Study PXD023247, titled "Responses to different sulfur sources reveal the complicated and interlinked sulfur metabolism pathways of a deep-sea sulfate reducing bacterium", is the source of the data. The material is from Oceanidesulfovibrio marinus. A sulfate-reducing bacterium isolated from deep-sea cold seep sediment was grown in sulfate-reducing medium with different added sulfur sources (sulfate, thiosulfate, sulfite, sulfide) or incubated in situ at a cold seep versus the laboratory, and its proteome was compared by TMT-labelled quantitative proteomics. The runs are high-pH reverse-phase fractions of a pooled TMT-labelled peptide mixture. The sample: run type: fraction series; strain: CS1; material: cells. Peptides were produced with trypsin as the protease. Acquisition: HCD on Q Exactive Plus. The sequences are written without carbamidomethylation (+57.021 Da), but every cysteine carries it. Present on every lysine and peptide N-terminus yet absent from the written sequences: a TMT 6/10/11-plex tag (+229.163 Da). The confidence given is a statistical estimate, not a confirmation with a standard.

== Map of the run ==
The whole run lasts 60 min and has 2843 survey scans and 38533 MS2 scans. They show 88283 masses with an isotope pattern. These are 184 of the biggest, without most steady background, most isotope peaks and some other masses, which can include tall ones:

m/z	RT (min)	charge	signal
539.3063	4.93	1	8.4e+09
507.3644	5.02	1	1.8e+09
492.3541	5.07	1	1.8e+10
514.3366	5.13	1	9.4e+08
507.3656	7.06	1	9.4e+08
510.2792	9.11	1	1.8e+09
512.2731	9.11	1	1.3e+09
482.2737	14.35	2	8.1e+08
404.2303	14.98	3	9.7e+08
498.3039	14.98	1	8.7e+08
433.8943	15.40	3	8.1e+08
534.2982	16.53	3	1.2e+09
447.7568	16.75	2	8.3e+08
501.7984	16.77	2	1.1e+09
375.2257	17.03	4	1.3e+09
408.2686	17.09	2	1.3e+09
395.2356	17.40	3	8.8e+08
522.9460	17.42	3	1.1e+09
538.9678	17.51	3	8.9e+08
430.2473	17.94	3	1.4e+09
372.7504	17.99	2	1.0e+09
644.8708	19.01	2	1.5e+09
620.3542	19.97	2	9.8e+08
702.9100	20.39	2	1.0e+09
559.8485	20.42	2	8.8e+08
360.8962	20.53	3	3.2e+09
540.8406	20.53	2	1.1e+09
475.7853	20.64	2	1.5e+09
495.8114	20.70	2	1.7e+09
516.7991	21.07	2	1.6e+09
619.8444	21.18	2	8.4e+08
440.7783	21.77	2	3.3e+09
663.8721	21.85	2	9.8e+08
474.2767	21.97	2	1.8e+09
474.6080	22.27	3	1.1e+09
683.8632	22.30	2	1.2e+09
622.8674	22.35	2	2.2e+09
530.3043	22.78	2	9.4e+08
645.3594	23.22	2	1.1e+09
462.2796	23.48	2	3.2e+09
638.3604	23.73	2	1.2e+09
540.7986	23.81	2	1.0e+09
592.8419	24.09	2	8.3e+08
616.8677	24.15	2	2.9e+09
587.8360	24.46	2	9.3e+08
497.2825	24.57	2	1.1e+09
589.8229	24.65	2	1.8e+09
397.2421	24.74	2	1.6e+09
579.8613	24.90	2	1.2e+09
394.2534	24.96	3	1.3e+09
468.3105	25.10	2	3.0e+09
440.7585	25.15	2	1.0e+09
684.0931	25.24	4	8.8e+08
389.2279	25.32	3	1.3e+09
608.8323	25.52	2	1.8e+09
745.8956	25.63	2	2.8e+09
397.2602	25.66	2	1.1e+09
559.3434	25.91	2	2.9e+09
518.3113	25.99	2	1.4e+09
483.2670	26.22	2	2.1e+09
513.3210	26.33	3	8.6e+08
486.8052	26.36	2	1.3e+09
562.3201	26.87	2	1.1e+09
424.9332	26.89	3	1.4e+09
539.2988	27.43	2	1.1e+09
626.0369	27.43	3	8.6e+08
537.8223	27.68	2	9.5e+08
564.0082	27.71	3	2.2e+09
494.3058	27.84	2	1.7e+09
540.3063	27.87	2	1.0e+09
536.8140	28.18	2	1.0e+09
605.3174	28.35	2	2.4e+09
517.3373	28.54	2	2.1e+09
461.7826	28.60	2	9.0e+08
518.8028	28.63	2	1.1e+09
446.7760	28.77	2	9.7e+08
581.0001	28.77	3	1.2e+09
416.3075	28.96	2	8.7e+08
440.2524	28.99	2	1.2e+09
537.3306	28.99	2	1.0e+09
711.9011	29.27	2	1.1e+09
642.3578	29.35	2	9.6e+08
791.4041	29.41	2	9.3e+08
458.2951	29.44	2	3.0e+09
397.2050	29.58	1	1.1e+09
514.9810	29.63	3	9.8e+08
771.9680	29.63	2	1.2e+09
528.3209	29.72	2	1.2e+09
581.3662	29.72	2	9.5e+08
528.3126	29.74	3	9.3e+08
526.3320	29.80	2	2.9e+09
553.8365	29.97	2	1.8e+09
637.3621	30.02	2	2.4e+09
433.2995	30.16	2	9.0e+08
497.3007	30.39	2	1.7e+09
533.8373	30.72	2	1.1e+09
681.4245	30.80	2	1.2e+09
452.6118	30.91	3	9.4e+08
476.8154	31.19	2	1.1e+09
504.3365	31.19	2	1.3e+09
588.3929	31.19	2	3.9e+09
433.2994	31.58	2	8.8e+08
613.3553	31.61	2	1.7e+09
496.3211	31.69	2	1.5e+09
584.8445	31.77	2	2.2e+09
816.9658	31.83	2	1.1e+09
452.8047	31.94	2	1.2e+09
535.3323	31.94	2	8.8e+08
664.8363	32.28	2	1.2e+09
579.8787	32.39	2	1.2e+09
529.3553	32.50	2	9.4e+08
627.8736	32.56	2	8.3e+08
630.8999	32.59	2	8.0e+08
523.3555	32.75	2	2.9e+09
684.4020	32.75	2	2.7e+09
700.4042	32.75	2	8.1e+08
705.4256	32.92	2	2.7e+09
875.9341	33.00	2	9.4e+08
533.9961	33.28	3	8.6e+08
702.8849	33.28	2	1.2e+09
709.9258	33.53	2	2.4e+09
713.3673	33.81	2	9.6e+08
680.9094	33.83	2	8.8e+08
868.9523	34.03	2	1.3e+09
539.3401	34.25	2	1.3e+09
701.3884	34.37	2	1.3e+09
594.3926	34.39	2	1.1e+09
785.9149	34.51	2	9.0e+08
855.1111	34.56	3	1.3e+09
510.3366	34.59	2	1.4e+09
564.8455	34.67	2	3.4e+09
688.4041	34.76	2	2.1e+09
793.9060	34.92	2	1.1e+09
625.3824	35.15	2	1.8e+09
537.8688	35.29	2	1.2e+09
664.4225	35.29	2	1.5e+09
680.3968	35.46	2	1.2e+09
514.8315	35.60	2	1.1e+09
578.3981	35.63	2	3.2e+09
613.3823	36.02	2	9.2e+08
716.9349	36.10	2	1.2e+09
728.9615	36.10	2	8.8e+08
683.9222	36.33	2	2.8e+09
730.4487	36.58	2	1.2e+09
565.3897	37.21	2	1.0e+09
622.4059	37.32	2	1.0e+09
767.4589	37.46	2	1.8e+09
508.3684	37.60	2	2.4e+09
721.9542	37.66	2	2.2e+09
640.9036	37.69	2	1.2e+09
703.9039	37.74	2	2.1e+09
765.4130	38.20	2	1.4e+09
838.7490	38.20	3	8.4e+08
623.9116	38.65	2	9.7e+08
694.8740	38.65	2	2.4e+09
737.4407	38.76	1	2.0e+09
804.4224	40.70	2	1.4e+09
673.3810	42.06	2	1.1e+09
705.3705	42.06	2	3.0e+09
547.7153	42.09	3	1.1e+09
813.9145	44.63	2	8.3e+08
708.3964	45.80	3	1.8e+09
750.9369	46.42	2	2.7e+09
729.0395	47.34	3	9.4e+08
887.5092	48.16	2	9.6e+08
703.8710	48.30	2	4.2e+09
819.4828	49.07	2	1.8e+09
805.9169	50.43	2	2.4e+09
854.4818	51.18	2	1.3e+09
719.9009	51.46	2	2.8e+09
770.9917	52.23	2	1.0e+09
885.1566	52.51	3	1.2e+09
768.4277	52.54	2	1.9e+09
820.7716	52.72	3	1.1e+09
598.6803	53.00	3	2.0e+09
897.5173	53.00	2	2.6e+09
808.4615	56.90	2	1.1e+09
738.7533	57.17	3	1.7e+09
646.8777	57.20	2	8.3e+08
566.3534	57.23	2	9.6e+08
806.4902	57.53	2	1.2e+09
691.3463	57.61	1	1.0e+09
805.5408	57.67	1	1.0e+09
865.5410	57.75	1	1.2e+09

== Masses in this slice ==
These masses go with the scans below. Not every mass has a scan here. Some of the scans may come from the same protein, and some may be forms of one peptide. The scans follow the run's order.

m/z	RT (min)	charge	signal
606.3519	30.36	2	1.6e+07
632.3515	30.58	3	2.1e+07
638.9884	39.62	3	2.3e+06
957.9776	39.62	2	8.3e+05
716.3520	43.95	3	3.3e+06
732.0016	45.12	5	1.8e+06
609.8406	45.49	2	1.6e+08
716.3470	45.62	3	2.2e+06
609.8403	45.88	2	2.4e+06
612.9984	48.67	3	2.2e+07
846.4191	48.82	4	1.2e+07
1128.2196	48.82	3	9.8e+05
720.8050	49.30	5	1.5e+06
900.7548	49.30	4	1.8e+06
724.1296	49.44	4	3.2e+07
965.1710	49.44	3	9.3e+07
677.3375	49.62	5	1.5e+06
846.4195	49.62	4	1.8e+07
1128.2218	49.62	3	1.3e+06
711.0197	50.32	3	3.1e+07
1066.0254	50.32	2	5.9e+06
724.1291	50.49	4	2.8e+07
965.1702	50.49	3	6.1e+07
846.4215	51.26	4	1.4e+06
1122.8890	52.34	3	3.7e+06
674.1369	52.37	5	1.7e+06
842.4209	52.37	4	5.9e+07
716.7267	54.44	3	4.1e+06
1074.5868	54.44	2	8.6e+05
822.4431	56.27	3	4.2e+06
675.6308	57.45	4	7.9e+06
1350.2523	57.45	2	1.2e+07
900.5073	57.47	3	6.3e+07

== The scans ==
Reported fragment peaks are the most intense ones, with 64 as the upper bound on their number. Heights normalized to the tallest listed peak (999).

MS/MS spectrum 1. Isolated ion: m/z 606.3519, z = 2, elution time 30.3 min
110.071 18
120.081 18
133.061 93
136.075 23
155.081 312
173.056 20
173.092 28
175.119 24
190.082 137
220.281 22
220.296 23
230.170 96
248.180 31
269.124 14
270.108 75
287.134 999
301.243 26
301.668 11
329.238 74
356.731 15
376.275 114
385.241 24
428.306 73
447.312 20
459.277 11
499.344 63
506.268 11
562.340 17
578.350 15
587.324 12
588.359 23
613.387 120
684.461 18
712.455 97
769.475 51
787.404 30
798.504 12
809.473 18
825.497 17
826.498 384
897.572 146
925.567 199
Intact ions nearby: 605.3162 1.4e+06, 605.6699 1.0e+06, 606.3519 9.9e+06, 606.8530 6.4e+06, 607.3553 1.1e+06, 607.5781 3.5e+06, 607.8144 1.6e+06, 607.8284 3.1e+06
Best match: VVANVGGVPGN - very strong
Fragment assignments: y1 = 133.06, y2 = 190.08, y3 = 287.13, b1 = 329.24, b2 = 428.31, b3 = 499.34, b4 = 613.39, b5 = 712.46, b6 = 769.48, b7 = 826.50, b8 = 925.57, y2-17 = 173.06, y3-18 = 269.12, y3-17 = 270.11, b7-17 = 809.47, a1 = 301.24, a5 = 684.46, a7 = 798.50, a8 = 897.57, internal-PG = 155.08, intact tag = 230.17

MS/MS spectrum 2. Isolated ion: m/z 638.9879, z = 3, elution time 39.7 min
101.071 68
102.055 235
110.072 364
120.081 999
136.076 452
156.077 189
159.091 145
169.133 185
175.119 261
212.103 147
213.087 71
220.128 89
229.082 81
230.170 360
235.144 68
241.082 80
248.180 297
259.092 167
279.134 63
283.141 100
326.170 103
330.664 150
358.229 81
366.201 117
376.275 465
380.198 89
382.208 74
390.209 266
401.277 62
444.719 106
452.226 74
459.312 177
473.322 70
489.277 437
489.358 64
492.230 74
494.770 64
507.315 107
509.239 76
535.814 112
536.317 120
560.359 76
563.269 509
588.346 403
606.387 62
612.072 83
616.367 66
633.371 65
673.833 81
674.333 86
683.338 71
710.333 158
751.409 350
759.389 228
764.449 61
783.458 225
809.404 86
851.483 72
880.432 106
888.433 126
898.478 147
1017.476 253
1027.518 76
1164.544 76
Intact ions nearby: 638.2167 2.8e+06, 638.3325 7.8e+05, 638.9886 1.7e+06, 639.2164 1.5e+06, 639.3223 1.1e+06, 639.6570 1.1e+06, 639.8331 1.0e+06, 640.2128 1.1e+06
Best match: DM[+15.9949]APVEEFYVVSQR - very strong
Fragment assignments: y1 = 175.12, y3 = 390.21, y4 = 489.28, y5 = 588.35, y6 = 751.41, y7 = 898.48, y8 = 1027.52, b2 = 492.23, b3 = 563.27, b5 = 759.39, b6 = 888.43, b7 = 1017.48, b8 = 1164.54, internal-EE-18 = 241.08, internal-EE = 259.09, internal-PVE = 326.17, Imm-Q = 101.07, Imm-E = 102.06, Imm-F = 120.08, Imm-Y = 136.08, intact tag = 230.17

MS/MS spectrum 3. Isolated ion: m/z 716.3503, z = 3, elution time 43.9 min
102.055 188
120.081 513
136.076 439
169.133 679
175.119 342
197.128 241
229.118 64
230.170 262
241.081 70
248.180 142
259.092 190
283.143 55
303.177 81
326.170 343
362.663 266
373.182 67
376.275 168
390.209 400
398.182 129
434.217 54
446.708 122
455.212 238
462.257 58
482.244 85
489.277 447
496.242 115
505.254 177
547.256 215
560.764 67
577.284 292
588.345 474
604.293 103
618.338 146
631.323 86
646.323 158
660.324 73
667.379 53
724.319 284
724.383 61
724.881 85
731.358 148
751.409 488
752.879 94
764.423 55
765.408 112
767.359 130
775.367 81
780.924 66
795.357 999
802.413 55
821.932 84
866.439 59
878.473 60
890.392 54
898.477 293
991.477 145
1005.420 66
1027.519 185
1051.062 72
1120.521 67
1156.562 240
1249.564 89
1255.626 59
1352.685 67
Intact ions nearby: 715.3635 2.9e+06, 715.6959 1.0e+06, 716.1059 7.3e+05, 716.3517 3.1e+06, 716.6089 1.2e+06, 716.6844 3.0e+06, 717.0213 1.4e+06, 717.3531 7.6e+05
Relative to scan 2, the neutral mass is about 232.09 Da heavier. Recurring here: that scan's y1, y3, y4, y5, y6, y7 and y8. Shifted by that mass: scan 2's b2 to 724.32 (b4 here), b3 to 795.36 (b5 here), b5 to 991.48 (b7 here), b6 to 1120.52 (b8 here), b7 to 1249.56 (b9 here).
Best match: TMDM[+15.9949]APVEEFYVVSQR - very strong
Fragment assignments: y1 = 175.12, y2 = 303.18, y3 = 390.21, y4 = 489.28, y5 = 588.35, y6 = 751.41, y7 = 898.48, y8 = 1027.52, y9 = 1156.56, y10 = 1255.63, y11 = 1352.69, b2 = 462.26, b3 = 577.28, b4 = 724.32, b5 = 795.36, b7 = 991.48, b8 = 1120.52, b9 = 1249.56, y3-17 = 373.18, y8-18^2 = 505.25, b4-64 = 660.32, b5-64 = 731.36, a5 = 767.36, internal-PV-28 = 169.13, internal-PV = 197.13, internal-VE = 229.12, internal-EE-18 = 241.08, internal-EE = 259.09, internal-PVE = 326.17, internal-PVEE = 455.21, Imm-E = 102.06, Imm-F = 120.08, Imm-Y = 136.08, intact tag = 230.17

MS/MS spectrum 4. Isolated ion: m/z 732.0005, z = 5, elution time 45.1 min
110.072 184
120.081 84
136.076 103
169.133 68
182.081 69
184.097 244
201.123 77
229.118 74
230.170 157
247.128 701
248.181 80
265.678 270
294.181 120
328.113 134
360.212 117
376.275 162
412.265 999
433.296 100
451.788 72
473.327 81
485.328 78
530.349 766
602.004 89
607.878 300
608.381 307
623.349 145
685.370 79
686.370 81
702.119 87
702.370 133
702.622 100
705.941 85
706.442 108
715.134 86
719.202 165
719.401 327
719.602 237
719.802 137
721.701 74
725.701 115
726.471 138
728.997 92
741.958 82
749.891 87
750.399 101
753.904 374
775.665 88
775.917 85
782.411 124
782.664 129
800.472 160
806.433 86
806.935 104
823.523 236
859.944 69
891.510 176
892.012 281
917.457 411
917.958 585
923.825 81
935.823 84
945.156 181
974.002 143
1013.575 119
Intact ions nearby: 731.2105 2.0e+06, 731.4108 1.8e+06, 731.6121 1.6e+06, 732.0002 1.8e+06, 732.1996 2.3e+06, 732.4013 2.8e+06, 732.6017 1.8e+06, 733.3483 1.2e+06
Best match: GVVLSDGKPVANADLEIEFM[+15.9949]NHPPVPGK + a sodium ion in place of a proton (+21.982 Da) (site open) - weak
Fragment assignments: y1 = 376.28, y2 = 433.30, y3 = 530.35, y3^2 = 265.68, y5 = 726.47, y6 = 823.52, y6^2 = 412.27, y17^3 = 725.70, b3 = 485.33, b6 = 800.47, b8^2 = 607.88, b10^2 = 705.94, b14^2 = 891.51, b22^3 = 945.16, prec-64^5 = 719.20, internal-PPV = 294.18, Imm-H = 110.07, Imm-F = 120.08, intact tag = 230.17, b8^2 M+1 = 608.38, b10^2 M+1 = 706.44, prec-64^5 M+1 = 719.40, prec-64^5 M+2 = 719.60, prec-64^5 M+3 = 719.80, b14^2 M+1 = 892.01

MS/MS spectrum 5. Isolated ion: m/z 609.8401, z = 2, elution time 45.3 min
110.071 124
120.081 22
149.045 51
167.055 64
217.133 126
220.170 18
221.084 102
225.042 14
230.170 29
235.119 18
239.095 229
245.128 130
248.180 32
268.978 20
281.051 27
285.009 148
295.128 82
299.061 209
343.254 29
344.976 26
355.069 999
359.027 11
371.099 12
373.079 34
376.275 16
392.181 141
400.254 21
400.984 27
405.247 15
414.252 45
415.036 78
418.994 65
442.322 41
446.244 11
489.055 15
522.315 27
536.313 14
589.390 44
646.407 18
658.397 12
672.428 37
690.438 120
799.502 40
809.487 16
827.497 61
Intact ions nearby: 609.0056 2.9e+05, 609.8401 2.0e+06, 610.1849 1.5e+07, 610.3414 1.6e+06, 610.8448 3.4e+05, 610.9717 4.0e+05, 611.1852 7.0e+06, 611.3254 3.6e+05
Best match: LVFTHPFE - very strong
Fragment assignments: y2 = 295.13, y3 = 392.18, b1 = 343.25, b2 = 442.32, b3 = 589.39, b4 = 690.44, b5 = 827.50, b5^2 = 414.25, b7^2 = 536.31, b4-18 = 672.43, b5-18 = 809.49, b5-18^2 = 405.25, a5 = 799.50, Imm-H = 110.07, Imm-F = 120.08, intact tag = 230.17

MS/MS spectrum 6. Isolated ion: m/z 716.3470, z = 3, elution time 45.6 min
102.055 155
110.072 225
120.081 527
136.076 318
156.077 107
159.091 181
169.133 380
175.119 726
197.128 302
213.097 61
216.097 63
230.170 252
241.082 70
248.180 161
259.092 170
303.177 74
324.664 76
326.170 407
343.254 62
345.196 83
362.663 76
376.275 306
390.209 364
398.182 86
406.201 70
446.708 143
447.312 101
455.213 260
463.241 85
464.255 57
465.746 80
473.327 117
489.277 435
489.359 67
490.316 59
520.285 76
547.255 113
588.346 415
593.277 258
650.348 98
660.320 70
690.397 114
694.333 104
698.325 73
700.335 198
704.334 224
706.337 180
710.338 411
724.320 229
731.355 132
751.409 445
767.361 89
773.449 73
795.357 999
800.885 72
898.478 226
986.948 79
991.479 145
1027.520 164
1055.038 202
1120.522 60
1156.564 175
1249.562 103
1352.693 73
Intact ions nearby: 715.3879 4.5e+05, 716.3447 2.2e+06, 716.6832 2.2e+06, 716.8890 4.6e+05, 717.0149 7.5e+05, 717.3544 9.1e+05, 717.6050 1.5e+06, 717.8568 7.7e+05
The same precursor as scan 3, but 2 min later. A modification may sit on another residue here, which would move the fragments between the two sites. Shared peaks include that scan's y3, y4, y5, y6, y7, y8, y9 and y11.
Best match: TM[+15.9949]DMAPVEEFYVVSQR - strong
Fragment assignments: y1 = 175.12, y2 = 303.18, y3 = 390.21, y4 = 489.28, y5 = 588.35, y6 = 751.41, y7 = 898.48, y8 = 1027.52, y9 = 1156.56, y11 = 1352.69, b3 = 593.28, b4 = 724.32, b5 = 795.36, b7 = 991.48, b8 = 1120.52, b9 = 1249.56, b4-64 = 660.32, b5-64 = 731.36, a5 = 767.36, internal-PV-28 = 169.13, internal-PV = 197.13, internal-SQ = 216.10, internal-EE-18 = 241.08, internal-EE = 259.09, internal-PVE = 326.17, internal-PVEE = 455.21, Imm-E = 102.06, Imm-F = 120.08, Imm-Y = 136.08, intact tag = 230.17

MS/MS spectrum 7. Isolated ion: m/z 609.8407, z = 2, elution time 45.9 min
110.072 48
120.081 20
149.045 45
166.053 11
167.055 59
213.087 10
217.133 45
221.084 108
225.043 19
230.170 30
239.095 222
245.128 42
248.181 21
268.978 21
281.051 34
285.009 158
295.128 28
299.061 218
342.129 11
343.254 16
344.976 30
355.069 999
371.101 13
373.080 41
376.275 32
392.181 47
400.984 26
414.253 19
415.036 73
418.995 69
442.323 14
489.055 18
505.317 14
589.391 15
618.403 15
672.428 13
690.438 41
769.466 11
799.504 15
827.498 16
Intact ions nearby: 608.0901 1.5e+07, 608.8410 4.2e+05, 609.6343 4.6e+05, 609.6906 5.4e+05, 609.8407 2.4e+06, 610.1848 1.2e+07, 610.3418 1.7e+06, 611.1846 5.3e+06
Same precursor as scan 5. Shared peaks include scan 5's b1, b2, b3, b4, b5, b5^2, y2 and y3.
Best match: LVFTHPFE - moderate
Fragment assignments: y2 = 295.13, y3 = 392.18, b1 = 343.25, b2 = 442.32, b3 = 589.39, b4 = 690.44, b5 = 827.50, b5^2 = 414.25, b4-18 = 672.43, a5 = 799.50, Imm-H = 110.07, Imm-F = 120.08, intact tag = 230.17

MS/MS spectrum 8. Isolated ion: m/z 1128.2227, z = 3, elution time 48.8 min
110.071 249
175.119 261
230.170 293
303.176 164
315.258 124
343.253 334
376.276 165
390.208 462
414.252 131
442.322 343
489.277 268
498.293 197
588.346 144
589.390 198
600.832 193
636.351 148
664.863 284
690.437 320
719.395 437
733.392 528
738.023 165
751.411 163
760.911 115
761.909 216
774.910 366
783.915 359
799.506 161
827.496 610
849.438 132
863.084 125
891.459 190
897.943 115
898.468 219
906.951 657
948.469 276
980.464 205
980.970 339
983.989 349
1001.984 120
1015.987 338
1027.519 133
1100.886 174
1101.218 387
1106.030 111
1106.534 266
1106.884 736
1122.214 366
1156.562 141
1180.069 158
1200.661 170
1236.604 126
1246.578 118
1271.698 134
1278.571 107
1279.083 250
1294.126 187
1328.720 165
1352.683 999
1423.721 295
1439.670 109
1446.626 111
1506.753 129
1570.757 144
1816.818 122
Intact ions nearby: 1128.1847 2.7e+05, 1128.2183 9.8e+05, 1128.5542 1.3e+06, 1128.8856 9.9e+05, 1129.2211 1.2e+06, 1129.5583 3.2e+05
Against scan 3, the neutral mass is about 1235.62 Da heavier. Shared peaks include that scan's y2, y3, y4, y5, y6, y8, y9 and y11.
Best match: LVFTHPFEAGHTMDM[+15.9949]APVEEFYVVSQR - very strong
Fragment assignments: y1 = 175.12, y2 = 303.18, y3 = 390.21, y4 = 489.28, y5 = 588.35, y6 = 751.41, y8 = 1027.52, y9 = 1156.56, y11 = 1352.68, y12 = 1423.72, y13 = 1570.76, y15 = 1816.82, y22^2 = 1278.57, b1 = 343.25, b2 = 442.32, b3 = 589.39, b4 = 690.44, b5 = 827.50, b5^2 = 414.25, b8 = 1200.66, b8^2 = 600.83, b9 = 1271.70, b9^2 = 636.35, b10 = 1328.72, b10^2 = 664.86, b11^2 = 733.39, b12^2 = 783.92, b13^2 = 849.44, b14^2 = 906.95, b15^2 = 980.46, b16^2 = 1015.99, y13-64 = 1506.75, y22-64^2 = 1246.58, b12-18^2 = 774.91, b14-18^2 = 897.94, a1 = 315.26, a5 = 799.51, prec-64^3 = 1106.88, prec-18^3 = 1122.21, Imm-H = 110.07, intact tag = 230.17, b15^2 M+1 = 980.97, y22^2 M+1 = 1279.08

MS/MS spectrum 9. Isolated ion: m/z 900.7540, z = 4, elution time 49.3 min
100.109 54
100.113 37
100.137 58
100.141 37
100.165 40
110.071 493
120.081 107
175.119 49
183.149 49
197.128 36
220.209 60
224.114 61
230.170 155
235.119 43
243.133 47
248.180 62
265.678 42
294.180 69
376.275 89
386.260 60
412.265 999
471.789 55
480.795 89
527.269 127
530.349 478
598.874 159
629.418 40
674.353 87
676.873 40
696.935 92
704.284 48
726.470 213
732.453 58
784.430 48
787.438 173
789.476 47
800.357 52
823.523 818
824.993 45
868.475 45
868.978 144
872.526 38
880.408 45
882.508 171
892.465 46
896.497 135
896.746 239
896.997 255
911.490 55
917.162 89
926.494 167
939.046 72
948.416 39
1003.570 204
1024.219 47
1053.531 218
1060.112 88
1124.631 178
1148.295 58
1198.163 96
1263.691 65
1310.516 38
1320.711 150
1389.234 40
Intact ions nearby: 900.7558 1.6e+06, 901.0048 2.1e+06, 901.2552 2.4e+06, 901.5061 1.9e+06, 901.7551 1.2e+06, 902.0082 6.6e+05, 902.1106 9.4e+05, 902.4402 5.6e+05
Best match: GVVLS[-18.0106]DGKPVANADLEIEFMNHPPVPGK - weak; alternatively GVVLSD[-18.0106]GKPVANADLEIEFMNHPPVPGK - weak
The site of the modification is ambiguous.
Fragment assignments, assuming the first: y1 = 376.28, y3 = 530.35, y3^2 = 265.68, y4 = 629.42, y5 = 726.47, y6 = 823.52, y6^2 = 412.27, y7^2 = 480.80, y10^2 = 676.87, b2 = 386.26, b8^2 = 598.87, b10^2 = 696.94, b11^2 = 732.45, b12^2 = 789.48, b13^2 = 824.99, b14^2 = 882.51, b15^2 = 939.05, b16^2 = 1003.57, b17^2 = 1060.11, b18^2 = 1124.63, b19^2 = 1198.16, b20^2 = 1263.69, b21^2 = 1320.71, b22^2 = 1389.23, b22^3 = 926.49, b25^3 = 1024.22, prec-17^4 = 896.50, internal-PV = 197.13, internal-HP = 235.12, internal-LE = 243.13, internal-PPV = 294.18, Imm-H = 110.07, Imm-F = 120.08, intact tag = 230.17, prec-17^4 M+1 = 896.75, prec-17^4 M+2 = 897.00

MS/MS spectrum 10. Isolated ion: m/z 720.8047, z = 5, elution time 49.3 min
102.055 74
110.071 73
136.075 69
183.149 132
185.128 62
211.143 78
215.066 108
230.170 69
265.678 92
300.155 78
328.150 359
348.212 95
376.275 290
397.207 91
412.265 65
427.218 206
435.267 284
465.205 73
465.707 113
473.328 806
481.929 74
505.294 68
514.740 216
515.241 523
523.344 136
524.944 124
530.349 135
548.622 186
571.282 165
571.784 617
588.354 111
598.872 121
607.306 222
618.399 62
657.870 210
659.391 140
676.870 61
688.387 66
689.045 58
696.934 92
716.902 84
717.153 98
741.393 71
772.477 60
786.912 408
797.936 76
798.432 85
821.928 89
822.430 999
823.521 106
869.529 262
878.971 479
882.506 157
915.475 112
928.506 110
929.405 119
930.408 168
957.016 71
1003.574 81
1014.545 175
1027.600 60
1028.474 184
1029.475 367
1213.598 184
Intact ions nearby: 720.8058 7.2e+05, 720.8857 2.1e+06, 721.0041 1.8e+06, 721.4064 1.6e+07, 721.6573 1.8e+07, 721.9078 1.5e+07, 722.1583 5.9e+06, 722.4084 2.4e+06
Best match: GVVLS[-18.0106]DGKPVANADLEIEFMNHPPVPGK - very weak; alternatively GVVLSD[-18.0106]GKPVANADLEIEFMNHPPVPGK - very weak
The site of the modification is ambiguous.
Fragment assignments, assuming the first: y1 = 376.28, y3 = 530.35, y3^2 = 265.68, y6 = 823.52, y6^2 = 412.27, y10^2 = 676.87, y11^2 = 741.39, y12^2 = 797.94, b8^2 = 598.87, b10^2 = 696.93, b14^2 = 882.51, b16^2 = 1003.57, Imm-E = 102.06, Imm-H = 110.07, intact tag = 230.17, y12^2 M+1 = 798.43

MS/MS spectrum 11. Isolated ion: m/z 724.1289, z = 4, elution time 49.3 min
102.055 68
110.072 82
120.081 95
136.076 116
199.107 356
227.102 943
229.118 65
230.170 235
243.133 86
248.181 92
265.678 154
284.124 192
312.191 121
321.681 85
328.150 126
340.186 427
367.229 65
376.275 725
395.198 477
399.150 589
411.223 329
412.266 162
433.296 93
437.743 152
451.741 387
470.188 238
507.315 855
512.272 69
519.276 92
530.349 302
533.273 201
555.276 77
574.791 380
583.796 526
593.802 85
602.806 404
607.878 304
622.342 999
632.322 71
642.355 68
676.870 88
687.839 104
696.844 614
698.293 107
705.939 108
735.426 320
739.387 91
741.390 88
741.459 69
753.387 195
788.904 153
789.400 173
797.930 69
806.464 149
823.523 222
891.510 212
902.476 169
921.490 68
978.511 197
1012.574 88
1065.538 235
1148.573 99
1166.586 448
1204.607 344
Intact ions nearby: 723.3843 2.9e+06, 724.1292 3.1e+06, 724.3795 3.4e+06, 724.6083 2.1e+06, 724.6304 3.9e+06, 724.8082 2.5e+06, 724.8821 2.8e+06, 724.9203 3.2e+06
Best match: HFQM[+15.9949]IYTPEIALPEGDALDMK - very strong
Fragment assignments: y1 = 376.28, y2 = 507.32, y3 = 622.34, y4 = 735.43, y5 = 806.46, y6 = 921.49, y7 = 978.51, y9 = 1204.61, y9^2 = 602.81, b1 = 367.23, b3 = 642.36, b3^2 = 321.68, b4^2 = 395.20, b5 = 902.48, b5^2 = 451.74, b6 = 1065.54, b6^2 = 533.27, b7 = 1166.59, b7^2 = 583.80, b8^2 = 632.32, b9^2 = 696.84, b10^2 = 753.39, b11^2 = 788.90, y9-18^2 = 593.80, b7-18 = 1148.57, b7-18^2 = 574.79, b9-18^2 = 687.84, internal-TP = 199.11, internal-PE = 227.10, internal-LD = 229.12, internal-EI = 243.13, internal-PEG = 284.12, internal-TPE = 328.15, internal-PEI = 340.19, internal-PEGD = 399.15, internal-PEIA = 411.22, internal-PEGDA = 470.19, Imm-E = 102.06, Imm-H = 110.07, Imm-F = 120.08, Imm-Y = 136.08, intact tag = 230.17, b11^2 M+1 = 789.40

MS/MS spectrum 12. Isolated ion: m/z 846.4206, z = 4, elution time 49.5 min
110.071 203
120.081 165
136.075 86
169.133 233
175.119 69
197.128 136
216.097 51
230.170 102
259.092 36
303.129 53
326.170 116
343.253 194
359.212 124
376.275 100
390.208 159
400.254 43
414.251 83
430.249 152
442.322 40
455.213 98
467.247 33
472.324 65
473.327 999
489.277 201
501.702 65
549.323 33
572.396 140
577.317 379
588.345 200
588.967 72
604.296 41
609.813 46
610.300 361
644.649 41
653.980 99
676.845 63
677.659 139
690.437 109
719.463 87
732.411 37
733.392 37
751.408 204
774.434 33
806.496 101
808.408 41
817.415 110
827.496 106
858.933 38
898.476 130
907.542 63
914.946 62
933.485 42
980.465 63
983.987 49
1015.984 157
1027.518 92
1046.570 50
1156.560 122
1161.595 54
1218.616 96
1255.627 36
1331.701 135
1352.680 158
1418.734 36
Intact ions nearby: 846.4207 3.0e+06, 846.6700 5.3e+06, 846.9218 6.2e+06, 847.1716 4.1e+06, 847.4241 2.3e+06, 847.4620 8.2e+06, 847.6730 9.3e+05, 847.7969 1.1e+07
The same neutral mass as scan 8, at another charge. A modification may sit on another residue here, which would move the fragments between the two sites. Recurring here: that scan's y1, y3, y4, y5, y6, y8, y9 and y11.
Best match: LVFTHPFEAGHTM[+15.9949]DMAPVEEFYVVSQR - strong; alternatively LVFTHPFEAGHTMDM[+15.9949]APVEEFYVVSQR - very weak
The site of the modification is ambiguous.
Fragment assignments, assuming the first: y1 = 175.12, y3 = 390.21, y4 = 489.28, y5 = 588.35, y6 = 751.41, y7 = 898.48, y8 = 1027.52, y9 = 1156.56, y10 = 1255.63, y11 = 1352.68, y11^2 = 676.85, b1 = 343.25, b2 = 442.32, b4 = 690.44, b5 = 827.50, b5^2 = 414.25, b11^2 = 733.39, b14^2 = 914.95, b14^3 = 610.30, b15^2 = 980.47, b15^3 = 653.98, b16^2 = 1015.98, b16^3 = 677.66, internal-PV-28 = 169.13, internal-PV = 197.13, internal-SQ = 216.10, internal-EE = 259.09, internal-PVE = 326.17, internal-PVEE = 455.21, Imm-H = 110.07, Imm-F = 120.08, Imm-Y = 136.08, intact tag = 230.17

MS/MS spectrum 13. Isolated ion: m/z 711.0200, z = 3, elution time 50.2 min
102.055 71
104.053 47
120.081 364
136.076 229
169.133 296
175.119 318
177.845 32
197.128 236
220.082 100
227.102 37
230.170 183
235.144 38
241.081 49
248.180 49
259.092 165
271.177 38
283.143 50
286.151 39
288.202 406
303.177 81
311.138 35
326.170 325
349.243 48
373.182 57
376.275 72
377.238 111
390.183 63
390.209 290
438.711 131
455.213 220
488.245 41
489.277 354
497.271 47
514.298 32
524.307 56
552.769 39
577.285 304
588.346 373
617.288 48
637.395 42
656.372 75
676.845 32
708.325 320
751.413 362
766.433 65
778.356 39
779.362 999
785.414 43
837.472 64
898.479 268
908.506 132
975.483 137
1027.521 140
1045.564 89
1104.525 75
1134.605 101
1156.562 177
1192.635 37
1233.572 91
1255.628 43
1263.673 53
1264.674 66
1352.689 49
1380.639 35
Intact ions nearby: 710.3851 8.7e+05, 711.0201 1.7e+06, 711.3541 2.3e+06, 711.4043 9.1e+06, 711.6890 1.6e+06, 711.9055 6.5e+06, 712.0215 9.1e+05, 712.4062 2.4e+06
Relative to scan 6, this peptide measures about 15.98 Da lighter. Shared peaks include that scan's y3, y4, y5, y6, y7, y8, y9 and y11. Moved by the same mass: scan 6's b3 to 577.29, b4 to 708.33, b5 to 779.36, b7 to 975.48, b8 to 1104.53.
Best match: TMDMAPVEEFYVVSQR - very strong
Fragment assignments: y1 = 175.12, y2 = 303.18, y3 = 390.21, y4 = 489.28, y5 = 588.35, y6 = 751.41, y7 = 898.48, y8 = 1027.52, y9 = 1156.56, y10 = 1255.63, y11 = 1352.69, y11^2 = 676.85, b3 = 577.29, b4 = 708.33, b5 = 779.36, b7 = 975.48, b8 = 1104.53, b9 = 1233.57, b10 = 1380.64, y2-17 = 286.15, y3-17 = 373.18, internal-PV-28 = 169.13, internal-PV = 197.13, internal-EE-18 = 241.08, internal-EE = 259.09, internal-FY-28 = 283.14, internal-FY = 311.14, internal-PVE = 326.17, internal-PVEE = 455.21, Imm-E = 102.06, Imm-M = 104.05, Imm-F = 120.08, Imm-Y = 136.08, intact tag = 230.17

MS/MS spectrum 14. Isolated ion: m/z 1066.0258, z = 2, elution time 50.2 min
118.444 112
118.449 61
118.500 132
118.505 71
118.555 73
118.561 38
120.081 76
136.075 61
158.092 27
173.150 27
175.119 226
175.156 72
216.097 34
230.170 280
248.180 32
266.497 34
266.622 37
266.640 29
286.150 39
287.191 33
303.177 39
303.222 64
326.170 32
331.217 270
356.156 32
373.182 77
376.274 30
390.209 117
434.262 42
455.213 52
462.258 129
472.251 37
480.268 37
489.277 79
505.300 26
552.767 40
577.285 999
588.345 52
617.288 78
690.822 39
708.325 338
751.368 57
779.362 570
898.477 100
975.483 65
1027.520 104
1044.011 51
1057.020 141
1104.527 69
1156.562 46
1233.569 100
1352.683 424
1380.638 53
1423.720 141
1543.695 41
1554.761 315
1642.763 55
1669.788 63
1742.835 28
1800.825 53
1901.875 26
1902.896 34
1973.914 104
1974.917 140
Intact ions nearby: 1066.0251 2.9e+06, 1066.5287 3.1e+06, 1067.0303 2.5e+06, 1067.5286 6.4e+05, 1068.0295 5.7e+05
Same neutral mass as scan 13, in a different charge state and at about the same time. Shared peaks include scan 13's y2, y3, y4, y5, y7, y8, y9 and y11.
Best match: TMDMAPVEEFYVVSQR - very strong
Fragment assignments: y1 = 175.12, y2 = 303.18, y3 = 390.21, y4 = 489.28, y5 = 588.35, y7 = 898.48, y8 = 1027.52, y9 = 1156.56, y11 = 1352.68, y12 = 1423.72, y13 = 1554.76, y14 = 1669.79, y15 = 1800.83, b1 = 331.22, b2 = 462.26, b3 = 577.29, b4 = 708.33, b5 = 779.36, b7 = 975.48, b8 = 1104.53, b9 = 1233.57, b10 = 1380.64, b11 = 1543.70, b12 = 1642.76, y1-17 = 158.09, y2-17 = 286.15, y3-17 = 373.18, y4-17 = 472.25, a1 = 303.22, a2 = 434.26, a5 = 751.37, prec-18^2 = 1057.02, internal-SQ = 216.10, internal-PVE = 326.17, internal-PVEE = 455.21, Imm-F = 120.08, Imm-Y = 136.08, intact tag = 230.17

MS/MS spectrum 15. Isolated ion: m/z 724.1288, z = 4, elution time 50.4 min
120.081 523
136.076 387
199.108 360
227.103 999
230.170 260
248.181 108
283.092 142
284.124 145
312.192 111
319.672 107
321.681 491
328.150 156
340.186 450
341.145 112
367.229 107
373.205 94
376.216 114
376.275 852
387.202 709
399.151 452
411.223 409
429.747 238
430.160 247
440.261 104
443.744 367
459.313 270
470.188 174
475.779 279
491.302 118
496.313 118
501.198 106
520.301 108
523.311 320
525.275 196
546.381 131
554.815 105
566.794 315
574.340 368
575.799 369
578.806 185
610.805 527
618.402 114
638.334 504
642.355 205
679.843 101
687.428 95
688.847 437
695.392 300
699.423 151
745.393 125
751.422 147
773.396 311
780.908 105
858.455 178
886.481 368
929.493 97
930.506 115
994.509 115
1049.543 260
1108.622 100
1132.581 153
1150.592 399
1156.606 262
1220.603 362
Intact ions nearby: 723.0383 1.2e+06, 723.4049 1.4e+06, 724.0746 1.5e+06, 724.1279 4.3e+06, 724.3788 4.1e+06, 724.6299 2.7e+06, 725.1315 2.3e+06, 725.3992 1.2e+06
The same precursor as scan 11. A modification may sit on another residue here, which would move the fragments between the two sites. The peaks in common include scan 11's b1, b3, b3^2 and y1.
Best match: HFQMIYTPEIALPEGDALDM[+15.9949]K - very strong
Fragment assignments: y1 = 376.28, y2 = 523.31, y3 = 638.33, y3^2 = 319.67, y4 = 751.42, y4^2 = 376.22, y7 = 994.51, y9 = 1220.60, y9^2 = 610.81, b1 = 367.23, b3 = 642.36, b3^2 = 321.68, b4 = 773.40, b4^2 = 387.20, b5 = 886.48, b5^2 = 443.74, b6 = 1049.54, b6^2 = 525.28, b7 = 1150.59, b7^2 = 575.80, b9^2 = 688.85, b10^2 = 745.39, b11^2 = 780.91, y2-64 = 459.31, y3-64 = 574.34, y4-64 = 687.43, y7-64 = 930.51, y9-64 = 1156.61, y9-64^2 = 578.81, b7-18 = 1132.58, b7-18^2 = 566.79, b9-18^2 = 679.84, internal-TP = 199.11, internal-PE = 227.10, internal-PEG = 284.12, internal-TPE = 328.15, internal-PEI = 340.19, internal-PEGD = 399.15, internal-PEIA = 411.22, internal-PEGDA = 470.19, Imm-F = 120.08, Imm-Y = 136.08, intact tag = 230.17

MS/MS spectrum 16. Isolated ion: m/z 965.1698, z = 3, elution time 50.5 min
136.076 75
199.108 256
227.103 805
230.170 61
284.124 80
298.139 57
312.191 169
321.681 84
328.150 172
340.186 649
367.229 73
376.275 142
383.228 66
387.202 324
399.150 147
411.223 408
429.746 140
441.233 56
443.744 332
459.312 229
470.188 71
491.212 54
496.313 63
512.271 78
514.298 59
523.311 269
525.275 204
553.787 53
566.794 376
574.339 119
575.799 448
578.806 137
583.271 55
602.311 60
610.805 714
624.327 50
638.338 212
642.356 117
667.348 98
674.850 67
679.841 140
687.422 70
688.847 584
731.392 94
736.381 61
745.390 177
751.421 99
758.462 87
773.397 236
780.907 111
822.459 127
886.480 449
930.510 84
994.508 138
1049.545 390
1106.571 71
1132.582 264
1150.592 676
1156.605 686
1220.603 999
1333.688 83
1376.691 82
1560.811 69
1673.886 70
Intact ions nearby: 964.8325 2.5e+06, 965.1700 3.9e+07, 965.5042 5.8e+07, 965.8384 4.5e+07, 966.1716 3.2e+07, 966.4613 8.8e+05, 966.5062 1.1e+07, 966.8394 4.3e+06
The same neutral mass as scan 11, in a different charge state. A modification may sit on another residue here, which would move the fragments between the two sites. Recurring here: that scan's b1, b3, b3^2 and y1.
Best match: HFQMIYTPEIALPEGDALDM[+15.9949]K - very strong
Fragment assignments: y1 = 376.28, y2 = 523.31, y3 = 638.34, y4 = 751.42, y5 = 822.46, y7 = 994.51, y9 = 1220.60, y9^2 = 610.81, y10 = 1333.69, y10^2 = 667.35, b1 = 367.23, b2 = 514.30, b3 = 642.36, b3^2 = 321.68, b4 = 773.40, b4^2 = 387.20, b5 = 886.48, b5^2 = 443.74, b6 = 1049.55, b6^2 = 525.28, b7 = 1150.59, b7^2 = 575.80, b8^2 = 624.33, b9 = 1376.69, b9^2 = 688.85, b10^2 = 745.39, b11 = 1560.81, b11^2 = 780.91, b12 = 1673.89, y2-64 = 459.31, y3-64 = 574.34, y4-64 = 687.42, y5-64 = 758.46, y7-64 = 930.51, y9-64 = 1156.61, y9-64^2 = 578.81, b7-18 = 1132.58, b7-18^2 = 566.79, b9-18^2 = 679.84, b10-18^2 = 736.38, internal-TP = 199.11, internal-PE = 227.10, internal-PEG = 284.12, internal-TPE = 328.15, internal-PEI = 340.19, internal-PEGD = 399.15, internal-PEIA = 411.22, internal-TPEI = 441.23, internal-PEGDA = 470.19, internal-YTPE = 491.21, internal-PEGDAL = 583.27, Imm-Y = 136.08, intact tag = 230.17

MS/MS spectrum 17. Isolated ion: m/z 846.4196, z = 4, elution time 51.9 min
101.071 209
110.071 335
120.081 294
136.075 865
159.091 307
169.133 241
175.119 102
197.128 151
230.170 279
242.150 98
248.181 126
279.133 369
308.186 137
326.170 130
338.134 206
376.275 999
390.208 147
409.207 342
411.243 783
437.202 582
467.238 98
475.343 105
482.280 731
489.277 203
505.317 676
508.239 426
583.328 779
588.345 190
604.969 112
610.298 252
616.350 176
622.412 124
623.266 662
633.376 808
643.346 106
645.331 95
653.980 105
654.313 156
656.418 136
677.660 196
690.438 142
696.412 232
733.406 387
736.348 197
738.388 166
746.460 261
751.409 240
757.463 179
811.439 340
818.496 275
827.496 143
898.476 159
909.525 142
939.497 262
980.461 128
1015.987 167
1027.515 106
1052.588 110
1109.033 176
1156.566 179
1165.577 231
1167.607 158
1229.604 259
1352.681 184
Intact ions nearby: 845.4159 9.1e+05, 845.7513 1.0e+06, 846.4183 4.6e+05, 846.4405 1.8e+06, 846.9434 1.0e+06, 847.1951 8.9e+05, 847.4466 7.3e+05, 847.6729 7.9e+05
The same neutral mass as scan 8, at another charge, but 3 min later. Shared peaks include scan 8's y1, y3, y4, y5, y6, y8, y9 and y11.
Best match: LVFTHPFEAGHTMDM[+15.9949]APVEEFYVVSQR - weak; alternatively LVFTHPFEAGHTM[+15.9949]DMAPVEEFYVVSQR - weak
The site of the modification is ambiguous.
Fragment assignments, assuming the first: y1 = 175.12, y3 = 390.21, y4 = 489.28, y5 = 588.35, y6 = 751.41, y7 = 898.48, y8 = 1027.52, y9 = 1156.57, y11 = 1352.68, b4 = 690.44, b5 = 827.50, b14^3 = 604.97, b15^2 = 980.46, b15^3 = 653.98, b16^2 = 1015.99, b16^3 = 677.66, internal-PVE = 326.17, Imm-Q = 101.07, Imm-H = 110.07, Imm-F = 120.08, Imm-Y = 136.08, intact tag = 230.17, b15^3 M+1 = 654.31

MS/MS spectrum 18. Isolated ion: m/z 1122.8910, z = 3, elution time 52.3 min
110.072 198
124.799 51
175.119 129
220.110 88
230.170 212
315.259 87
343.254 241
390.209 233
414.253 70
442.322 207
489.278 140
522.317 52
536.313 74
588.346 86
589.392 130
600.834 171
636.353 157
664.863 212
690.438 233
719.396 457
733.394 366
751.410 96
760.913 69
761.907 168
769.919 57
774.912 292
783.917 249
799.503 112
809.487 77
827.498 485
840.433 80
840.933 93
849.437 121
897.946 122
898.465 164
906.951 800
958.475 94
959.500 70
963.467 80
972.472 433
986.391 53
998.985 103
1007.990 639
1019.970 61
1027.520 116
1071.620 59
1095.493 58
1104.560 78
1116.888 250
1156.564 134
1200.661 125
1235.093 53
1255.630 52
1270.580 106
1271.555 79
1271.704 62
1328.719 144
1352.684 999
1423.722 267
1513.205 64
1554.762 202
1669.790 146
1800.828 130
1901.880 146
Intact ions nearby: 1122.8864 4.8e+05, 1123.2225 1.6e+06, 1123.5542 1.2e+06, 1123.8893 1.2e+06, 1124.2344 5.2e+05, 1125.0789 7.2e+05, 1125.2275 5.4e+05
Relative to scan 8, this peptide measures about 16.00 Da lighter. The peaks in common include that scan's y3, y4, y5, y6, y8, y9, y11 and y12. Shifted by that mass, divided by the ion's charge: scan 8's b15^2 to 972.47, b16^2 to 1007.99, y13 to 1554.76, y15 to 1800.83, y22^2 to 1270.58.
Best match: LVFTHPFEAGHTMDMAPVEEFYVVSQR - very strong
Fragment assignments: y1 = 175.12, y3 = 390.21, y4 = 489.28, y5 = 588.35, y6 = 751.41, y8 = 1027.52, y9 = 1156.56, y10 = 1255.63, y11 = 1352.68, y12 = 1423.72, y13 = 1554.76, y14 = 1669.79, y15 = 1800.83, y16 = 1901.88, y17^2 = 1019.97, y22^2 = 1270.58, b1 = 343.25, b2 = 442.32, b3 = 589.39, b4 = 690.44, b5 = 827.50, b5^2 = 414.25, b7 = 1071.62, b7^2 = 536.31, b8 = 1200.66, b8^2 = 600.83, b9 = 1271.70, b9^2 = 636.35, b10 = 1328.72, b10^2 = 664.86, b11^2 = 733.39, b12^2 = 783.92, b13^2 = 849.44, b14^2 = 906.95, b15^2 = 972.47, b16^2 = 1007.99, b20^2 = 1235.09, b5-18 = 809.49, b12-18^2 = 774.91, b13-18^2 = 840.43, b14-18^2 = 897.95, b15-18^2 = 963.47, b16-18^2 = 998.99, a1 = 315.26, a5 = 799.50, prec-18^3 = 1116.89, Imm-H = 110.07, intact tag = 230.17, b13-18^2 M+1 = 840.93

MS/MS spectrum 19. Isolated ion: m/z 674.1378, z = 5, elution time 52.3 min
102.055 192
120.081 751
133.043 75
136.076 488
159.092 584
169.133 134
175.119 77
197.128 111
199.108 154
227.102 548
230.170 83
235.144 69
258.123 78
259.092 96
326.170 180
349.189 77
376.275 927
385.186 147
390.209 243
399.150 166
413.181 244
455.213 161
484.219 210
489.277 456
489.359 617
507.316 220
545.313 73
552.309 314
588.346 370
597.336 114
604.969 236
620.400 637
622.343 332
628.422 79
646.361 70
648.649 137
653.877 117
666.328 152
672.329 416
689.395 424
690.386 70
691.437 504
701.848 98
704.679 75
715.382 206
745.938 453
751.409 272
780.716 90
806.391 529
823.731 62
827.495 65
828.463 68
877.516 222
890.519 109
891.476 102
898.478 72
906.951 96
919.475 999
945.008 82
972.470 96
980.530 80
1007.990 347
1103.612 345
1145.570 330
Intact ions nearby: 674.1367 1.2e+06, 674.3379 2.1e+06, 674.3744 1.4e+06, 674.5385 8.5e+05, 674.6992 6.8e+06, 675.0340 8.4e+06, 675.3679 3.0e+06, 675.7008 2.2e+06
Same neutral mass as scan 18, in a different charge state and at about the same time. Recurring here: that scan's b14^2, b15^2, b16^2, y1, y3, y4, y5 and y6.
Best match: LVFTHPFEAGHTMDMAPVEEFYVVSQR - strong
Fragment assignments: y1 = 175.12, y3 = 390.21, y4 = 489.28, y5 = 588.35, y6 = 751.41, y7 = 898.48, b5 = 827.50, b14^2 = 906.95, b14^3 = 604.97, b15^2 = 972.47, b15^3 = 648.65, b16^2 = 1007.99, b16^3 = 672.33, b17^3 = 704.68, b19^3 = 780.72, b20^3 = 823.73, internal-PVE = 326.17, internal-PVEE = 455.21, Imm-E = 102.06, Imm-F = 120.08, Imm-Y = 136.08, intact tag = 230.17
Apparently also in the isolation window: VTDTCIPEWAMLK, charge 3, m/z 674.70; its peaks: y1 = 376.28, y2 = 489.36, b3 = 545.31, y3 = 620.40, b4 = 646.36, y4 = 691.44, b5 = 806.39, y5 = 877.52, b6 = 919.48, y7 = 1103.61, b8 = 1145.57

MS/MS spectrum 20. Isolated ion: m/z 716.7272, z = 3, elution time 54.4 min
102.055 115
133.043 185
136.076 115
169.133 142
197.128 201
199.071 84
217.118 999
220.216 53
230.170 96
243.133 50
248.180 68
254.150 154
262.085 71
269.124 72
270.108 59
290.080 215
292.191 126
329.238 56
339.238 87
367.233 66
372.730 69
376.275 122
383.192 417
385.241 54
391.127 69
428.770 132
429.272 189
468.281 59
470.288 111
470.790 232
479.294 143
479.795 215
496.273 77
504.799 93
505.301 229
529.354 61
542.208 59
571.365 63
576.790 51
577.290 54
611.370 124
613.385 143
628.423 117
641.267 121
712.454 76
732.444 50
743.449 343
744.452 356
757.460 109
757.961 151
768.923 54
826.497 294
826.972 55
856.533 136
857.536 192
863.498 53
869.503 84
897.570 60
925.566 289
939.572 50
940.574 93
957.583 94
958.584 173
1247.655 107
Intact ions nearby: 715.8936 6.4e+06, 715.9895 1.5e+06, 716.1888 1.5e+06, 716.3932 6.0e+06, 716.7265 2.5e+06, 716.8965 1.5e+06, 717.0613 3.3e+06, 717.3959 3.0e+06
Compared with scan 1, this peptide measures about 936.47 Da heavier. The peaks in common include that scan's b1, b4, b5, b7 and b8.
Best match: VVANVGGVPGNWGEPVGLPT - strong
Fragment assignments: y2 = 217.12, b1 = 329.24, b4 = 613.39, b5 = 712.45, b7 = 826.50, b8 = 925.57, y1-18 = 102.06, y5-18 = 468.28, a8 = 897.57, internal-GVP = 254.15, internal-PGN = 269.12, internal-PVGL = 367.23, internal-GEPV = 383.19, internal-PGNWGE = 641.27, intact tag = 230.17

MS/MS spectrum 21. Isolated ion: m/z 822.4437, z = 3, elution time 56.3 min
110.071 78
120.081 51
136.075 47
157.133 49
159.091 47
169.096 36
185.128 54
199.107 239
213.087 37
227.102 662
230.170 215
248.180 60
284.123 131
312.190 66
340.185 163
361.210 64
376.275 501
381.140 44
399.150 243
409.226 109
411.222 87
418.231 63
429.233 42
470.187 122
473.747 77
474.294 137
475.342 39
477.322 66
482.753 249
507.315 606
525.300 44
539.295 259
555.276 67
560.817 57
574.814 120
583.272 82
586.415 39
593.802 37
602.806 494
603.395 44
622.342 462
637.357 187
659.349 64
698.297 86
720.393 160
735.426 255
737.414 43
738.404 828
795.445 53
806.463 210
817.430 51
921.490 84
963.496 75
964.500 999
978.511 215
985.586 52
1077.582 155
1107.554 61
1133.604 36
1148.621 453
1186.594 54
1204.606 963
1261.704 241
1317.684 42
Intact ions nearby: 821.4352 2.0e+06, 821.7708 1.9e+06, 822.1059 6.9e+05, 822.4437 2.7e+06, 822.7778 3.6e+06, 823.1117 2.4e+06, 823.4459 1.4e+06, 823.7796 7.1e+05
Against scan 11, this peptide measures about 428.18 Da lighter. Recurring here: scan 11's y2, y3, y4, y5, y6, y7, y9 and y9^2. Moved by the same mass: scan 11's b5 to 474.29 (b2 here), b6 to 637.36 (b3 here), b7 to 738.40 (b4 here).
Best match: MIYTPEIALPEGDALDMK - very strong
Fragment assignments: y1 = 376.28, y2 = 507.32, y3 = 622.34, y4 = 735.43, y5 = 806.46, y6 = 921.49, y7 = 978.51, y8 = 1107.55, y9 = 1204.61, y9^2 = 602.81, y10 = 1317.68, y10^2 = 659.35, b1 = 361.21, b2 = 474.29, b3 = 637.36, b4 = 738.40, b6 = 964.50, b7 = 1077.58, b8 = 1148.62, b9 = 1261.70, y9-18 = 1186.59, y9-18^2 = 593.80, b4-18 = 720.39, internal-IA-28 = 157.13, internal-IA = 185.13, internal-TP = 199.11, internal-PE = 227.10, internal-PEG = 284.12, internal-PEI = 340.19, internal-PEGD = 399.15, internal-PEIA = 411.22, internal-PEGDA = 470.19, internal-PEGDAL = 583.27, Imm-Y = 136.08, intact tag = 230.17

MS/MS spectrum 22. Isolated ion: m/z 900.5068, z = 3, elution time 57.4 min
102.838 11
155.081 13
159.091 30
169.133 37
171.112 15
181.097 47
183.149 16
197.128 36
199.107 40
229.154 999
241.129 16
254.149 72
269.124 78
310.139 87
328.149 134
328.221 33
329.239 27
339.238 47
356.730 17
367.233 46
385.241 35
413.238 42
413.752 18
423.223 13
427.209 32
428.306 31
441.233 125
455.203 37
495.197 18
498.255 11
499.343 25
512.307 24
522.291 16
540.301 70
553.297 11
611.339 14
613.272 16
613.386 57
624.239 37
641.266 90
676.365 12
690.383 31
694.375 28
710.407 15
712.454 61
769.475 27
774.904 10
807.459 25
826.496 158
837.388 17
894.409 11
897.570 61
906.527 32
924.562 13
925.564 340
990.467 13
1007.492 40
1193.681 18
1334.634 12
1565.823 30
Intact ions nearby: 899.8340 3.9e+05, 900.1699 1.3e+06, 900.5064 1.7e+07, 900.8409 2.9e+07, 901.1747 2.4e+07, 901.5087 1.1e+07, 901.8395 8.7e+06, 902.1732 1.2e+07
Relative to scan 20, this peptide measures about 551.34 Da heavier. The peaks in common include that scan's b1, b4, b5, b7 and b8.
Best match: VVANVGGVPGNWGEPVGLPTEIVPL - very strong
Fragment assignments: y2 = 229.15, y3 = 328.22, b1 = 329.24, b2 = 428.31, b3 = 499.34, b4 = 613.39, b5 = 712.45, b6 = 769.48, b7 = 826.50, b8 = 925.56, b11 = 1193.68, b14 = 1565.82, a8 = 897.57, internal-PG = 155.08, internal-VP-28 = 169.13, internal-VA = 171.11, internal-PT-18 = 181.10, internal-VP = 197.13, internal-PT = 199.11, internal-GVP = 254.15, internal-PGN = 269.12, internal-PTE-18 = 310.14, internal-PTE = 328.15, internal-PVGL = 367.23, internal-LPTE = 441.23, internal-PGNW = 455.20, internal-PTEIV = 540.30, internal-PGNWGE = 641.27, Imm-W = 159.09

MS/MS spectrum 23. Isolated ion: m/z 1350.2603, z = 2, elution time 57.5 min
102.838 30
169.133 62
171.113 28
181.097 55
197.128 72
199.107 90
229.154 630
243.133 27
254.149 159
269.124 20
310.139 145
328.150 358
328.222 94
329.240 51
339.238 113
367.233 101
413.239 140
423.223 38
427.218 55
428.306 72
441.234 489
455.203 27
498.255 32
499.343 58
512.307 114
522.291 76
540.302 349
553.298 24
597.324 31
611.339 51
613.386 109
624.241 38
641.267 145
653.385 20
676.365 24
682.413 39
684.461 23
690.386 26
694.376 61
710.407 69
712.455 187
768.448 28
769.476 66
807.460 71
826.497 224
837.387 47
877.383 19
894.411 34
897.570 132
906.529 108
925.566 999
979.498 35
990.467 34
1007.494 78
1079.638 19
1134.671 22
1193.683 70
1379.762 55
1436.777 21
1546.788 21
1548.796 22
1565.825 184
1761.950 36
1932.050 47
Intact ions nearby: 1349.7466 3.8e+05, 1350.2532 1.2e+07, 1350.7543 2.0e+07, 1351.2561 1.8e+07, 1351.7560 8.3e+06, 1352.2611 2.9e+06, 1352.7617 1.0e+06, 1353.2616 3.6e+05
The same neutral mass as scan 22, in a different charge state and at about the same time. Recurring here: scan 22's b5, b6, b7, b8, b11, b14, y2 and y3.
Best match: VVANVGGVPGNWGEPVGLPTEIVPL - very strong
Fragment assignments: y2 = 229.15, y3 = 328.22, y7 = 768.45, y11 = 1134.67, b1 = 329.24, b2 = 428.31, b3 = 499.34, b4 = 613.39, b5 = 712.46, b6 = 769.48, b7 = 826.50, b8 = 925.57, b10 = 1079.64, b11 = 1193.68, b12 = 1379.76, b13 = 1436.78, b14 = 1565.83, b16 = 1761.95, b18 = 1932.05, y6-18 = 653.39, b14-17 = 1548.80, a5 = 684.46, a8 = 897.57, internal-VP-28 = 169.13, internal-VA = 171.11, internal-PT-18 = 181.10, internal-VP = 197.13, internal-PT = 199.11, internal-EI = 243.13, internal-GVP = 254.15, internal-PGN = 269.12, internal-PTE-18 = 310.14, internal-PTE = 328.15, internal-PVGL = 367.23, internal-LPTE = 441.23, internal-PGNW = 455.20, internal-PTEIV = 540.30, internal-PGNWGE = 641.27

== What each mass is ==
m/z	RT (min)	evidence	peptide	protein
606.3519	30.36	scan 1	VVANVGGVPGN	DUF4198 domain-containing protein (A0A6P1ZCS2)
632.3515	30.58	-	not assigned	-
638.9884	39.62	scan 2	DM[+15.9949]APVEEFYVVSQR	DUF4198 domain-containing protein (A0A6P1ZCS2)
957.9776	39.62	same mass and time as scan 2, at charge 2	DM[+15.9949]APVEEFYVVSQR	DUF4198 domain-containing protein (A0A6P1ZCS2)
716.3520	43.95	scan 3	TMDM[+15.9949]APVEEFYVVSQR	DUF4198 domain-containing protein (A0A6P1ZCS2)
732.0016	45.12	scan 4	GVVLSDGKPVANADLEIEFM[+15.9949]NHPPVPGK with a sodium ion in place of a proton (+21.982 Da) (unlocalised) (only a guess)	DUF4198 domain-containing protein (A0A6P1ZCS2), if the peptide is right
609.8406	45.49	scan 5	LVFTHPFE	DUF4198 domain-containing protein (A0A6P1ZCS2)
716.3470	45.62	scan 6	TM[+15.9949]DMAPVEEFYVVSQR	DUF4198 domain-containing protein (A0A6P1ZCS2)
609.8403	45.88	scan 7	LVFTHPFE (uncertain)	DUF4198 domain-containing protein (A0A6P1ZCS2), if the peptide is right
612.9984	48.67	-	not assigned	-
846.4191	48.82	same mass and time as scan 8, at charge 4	LVFTHPFEAGHTMDM[+15.9949]APVEEFYVVSQR	DUF4198 domain-containing protein (A0A6P1ZCS2)
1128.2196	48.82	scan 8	LVFTHPFEAGHTMDM[+15.9949]APVEEFYVVSQR	DUF4198 domain-containing protein (A0A6P1ZCS2)
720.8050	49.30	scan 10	GVVLS[-18.0106]DGKPVANADLEIEFMNHPPVPGK (only a guess)	DUF4198 domain-containing protein (A0A6P1ZCS2), if the peptide is right
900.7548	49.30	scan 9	GVVLS[-18.0106]DGKPVANADLEIEFMNHPPVPGK (site uncertain)	DUF4198 domain-containing protein (A0A6P1ZCS2)
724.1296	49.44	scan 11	HFQM[+15.9949]IYTPEIALPEGDALDMK	DUF4198 domain-containing protein (A0A6P1ZCS2)
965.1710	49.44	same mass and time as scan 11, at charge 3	HFQM[+15.9949]IYTPEIALPEGDALDMK	DUF4198 domain-containing protein (A0A6P1ZCS2)
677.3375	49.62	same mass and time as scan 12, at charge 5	LVFTHPFEAGHTM[+15.9949]DMAPVEEFYVVSQR (site uncertain)	DUF4198 domain-containing protein (A0A6P1ZCS2)
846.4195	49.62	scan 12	LVFTHPFEAGHTM[+15.9949]DMAPVEEFYVVSQR (site uncertain)	DUF4198 domain-containing protein (A0A6P1ZCS2)
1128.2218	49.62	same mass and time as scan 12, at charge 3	LVFTHPFEAGHTM[+15.9949]DMAPVEEFYVVSQR (site uncertain)	DUF4198 domain-containing protein (A0A6P1ZCS2)
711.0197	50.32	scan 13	TMDMAPVEEFYVVSQR	DUF4198 domain-containing protein (A0A6P1ZCS2)
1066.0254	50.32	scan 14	TMDMAPVEEFYVVSQR	DUF4198 domain-containing protein (A0A6P1ZCS2)
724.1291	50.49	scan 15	HFQMIYTPEIALPEGDALDM[+15.9949]K	DUF4198 domain-containing protein (A0A6P1ZCS2)
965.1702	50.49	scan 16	HFQMIYTPEIALPEGDALDM[+15.9949]K	DUF4198 domain-containing protein (A0A6P1ZCS2)
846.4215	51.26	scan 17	LVFTHPFEAGHTMDM[+15.9949]APVEEFYVVSQR (site uncertain)	DUF4198 domain-containing protein (A0A6P1ZCS2)
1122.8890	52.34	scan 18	LVFTHPFEAGHTMDMAPVEEFYVVSQR	DUF4198 domain-containing protein (A0A6P1ZCS2)
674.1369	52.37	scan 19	LVFTHPFEAGHTMDMAPVEEFYVVSQR	DUF4198 domain-containing protein (A0A6P1ZCS2)
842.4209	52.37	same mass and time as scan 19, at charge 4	LVFTHPFEAGHTMDMAPVEEFYVVSQR	DUF4198 domain-containing protein (A0A6P1ZCS2)
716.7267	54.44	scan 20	VVANVGGVPGNWGEPVGLPT	DUF4198 domain-containing protein (A0A6P1ZCS2)
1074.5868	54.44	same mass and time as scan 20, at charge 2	VVANVGGVPGNWGEPVGLPT	DUF4198 domain-containing protein (A0A6P1ZCS2)
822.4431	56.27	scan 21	MIYTPEIALPEGDALDMK	DUF4198 domain-containing protein (A0A6P1ZCS2)
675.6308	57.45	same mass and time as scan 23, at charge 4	VVANVGGVPGNWGEPVGLPTEIVPL	DUF4198 domain-containing protein (A0A6P1ZCS2)
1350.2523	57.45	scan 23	VVANVGGVPGNWGEPVGLPTEIVPL	DUF4198 domain-containing protein (A0A6P1ZCS2)
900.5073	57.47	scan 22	VVANVGGVPGNWGEPVGLPTEIVPL	DUF4198 domain-containing protein (A0A6P1ZCS2)

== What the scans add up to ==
- Scans 1, 2, 3, 5, 6, 8, 9, 11, 12, 13, 14, 15, 16, 17, 18, 19, 20, 21, 22 and 23: 10 peptides of DUF4198 domain-containing protein (DQK91_18590, A0A6P1ZCS2). These scans cover residues 21-68, 137-161 and 175-202 of its 273 residues. Scans 4, 7 and 10 may belong here too.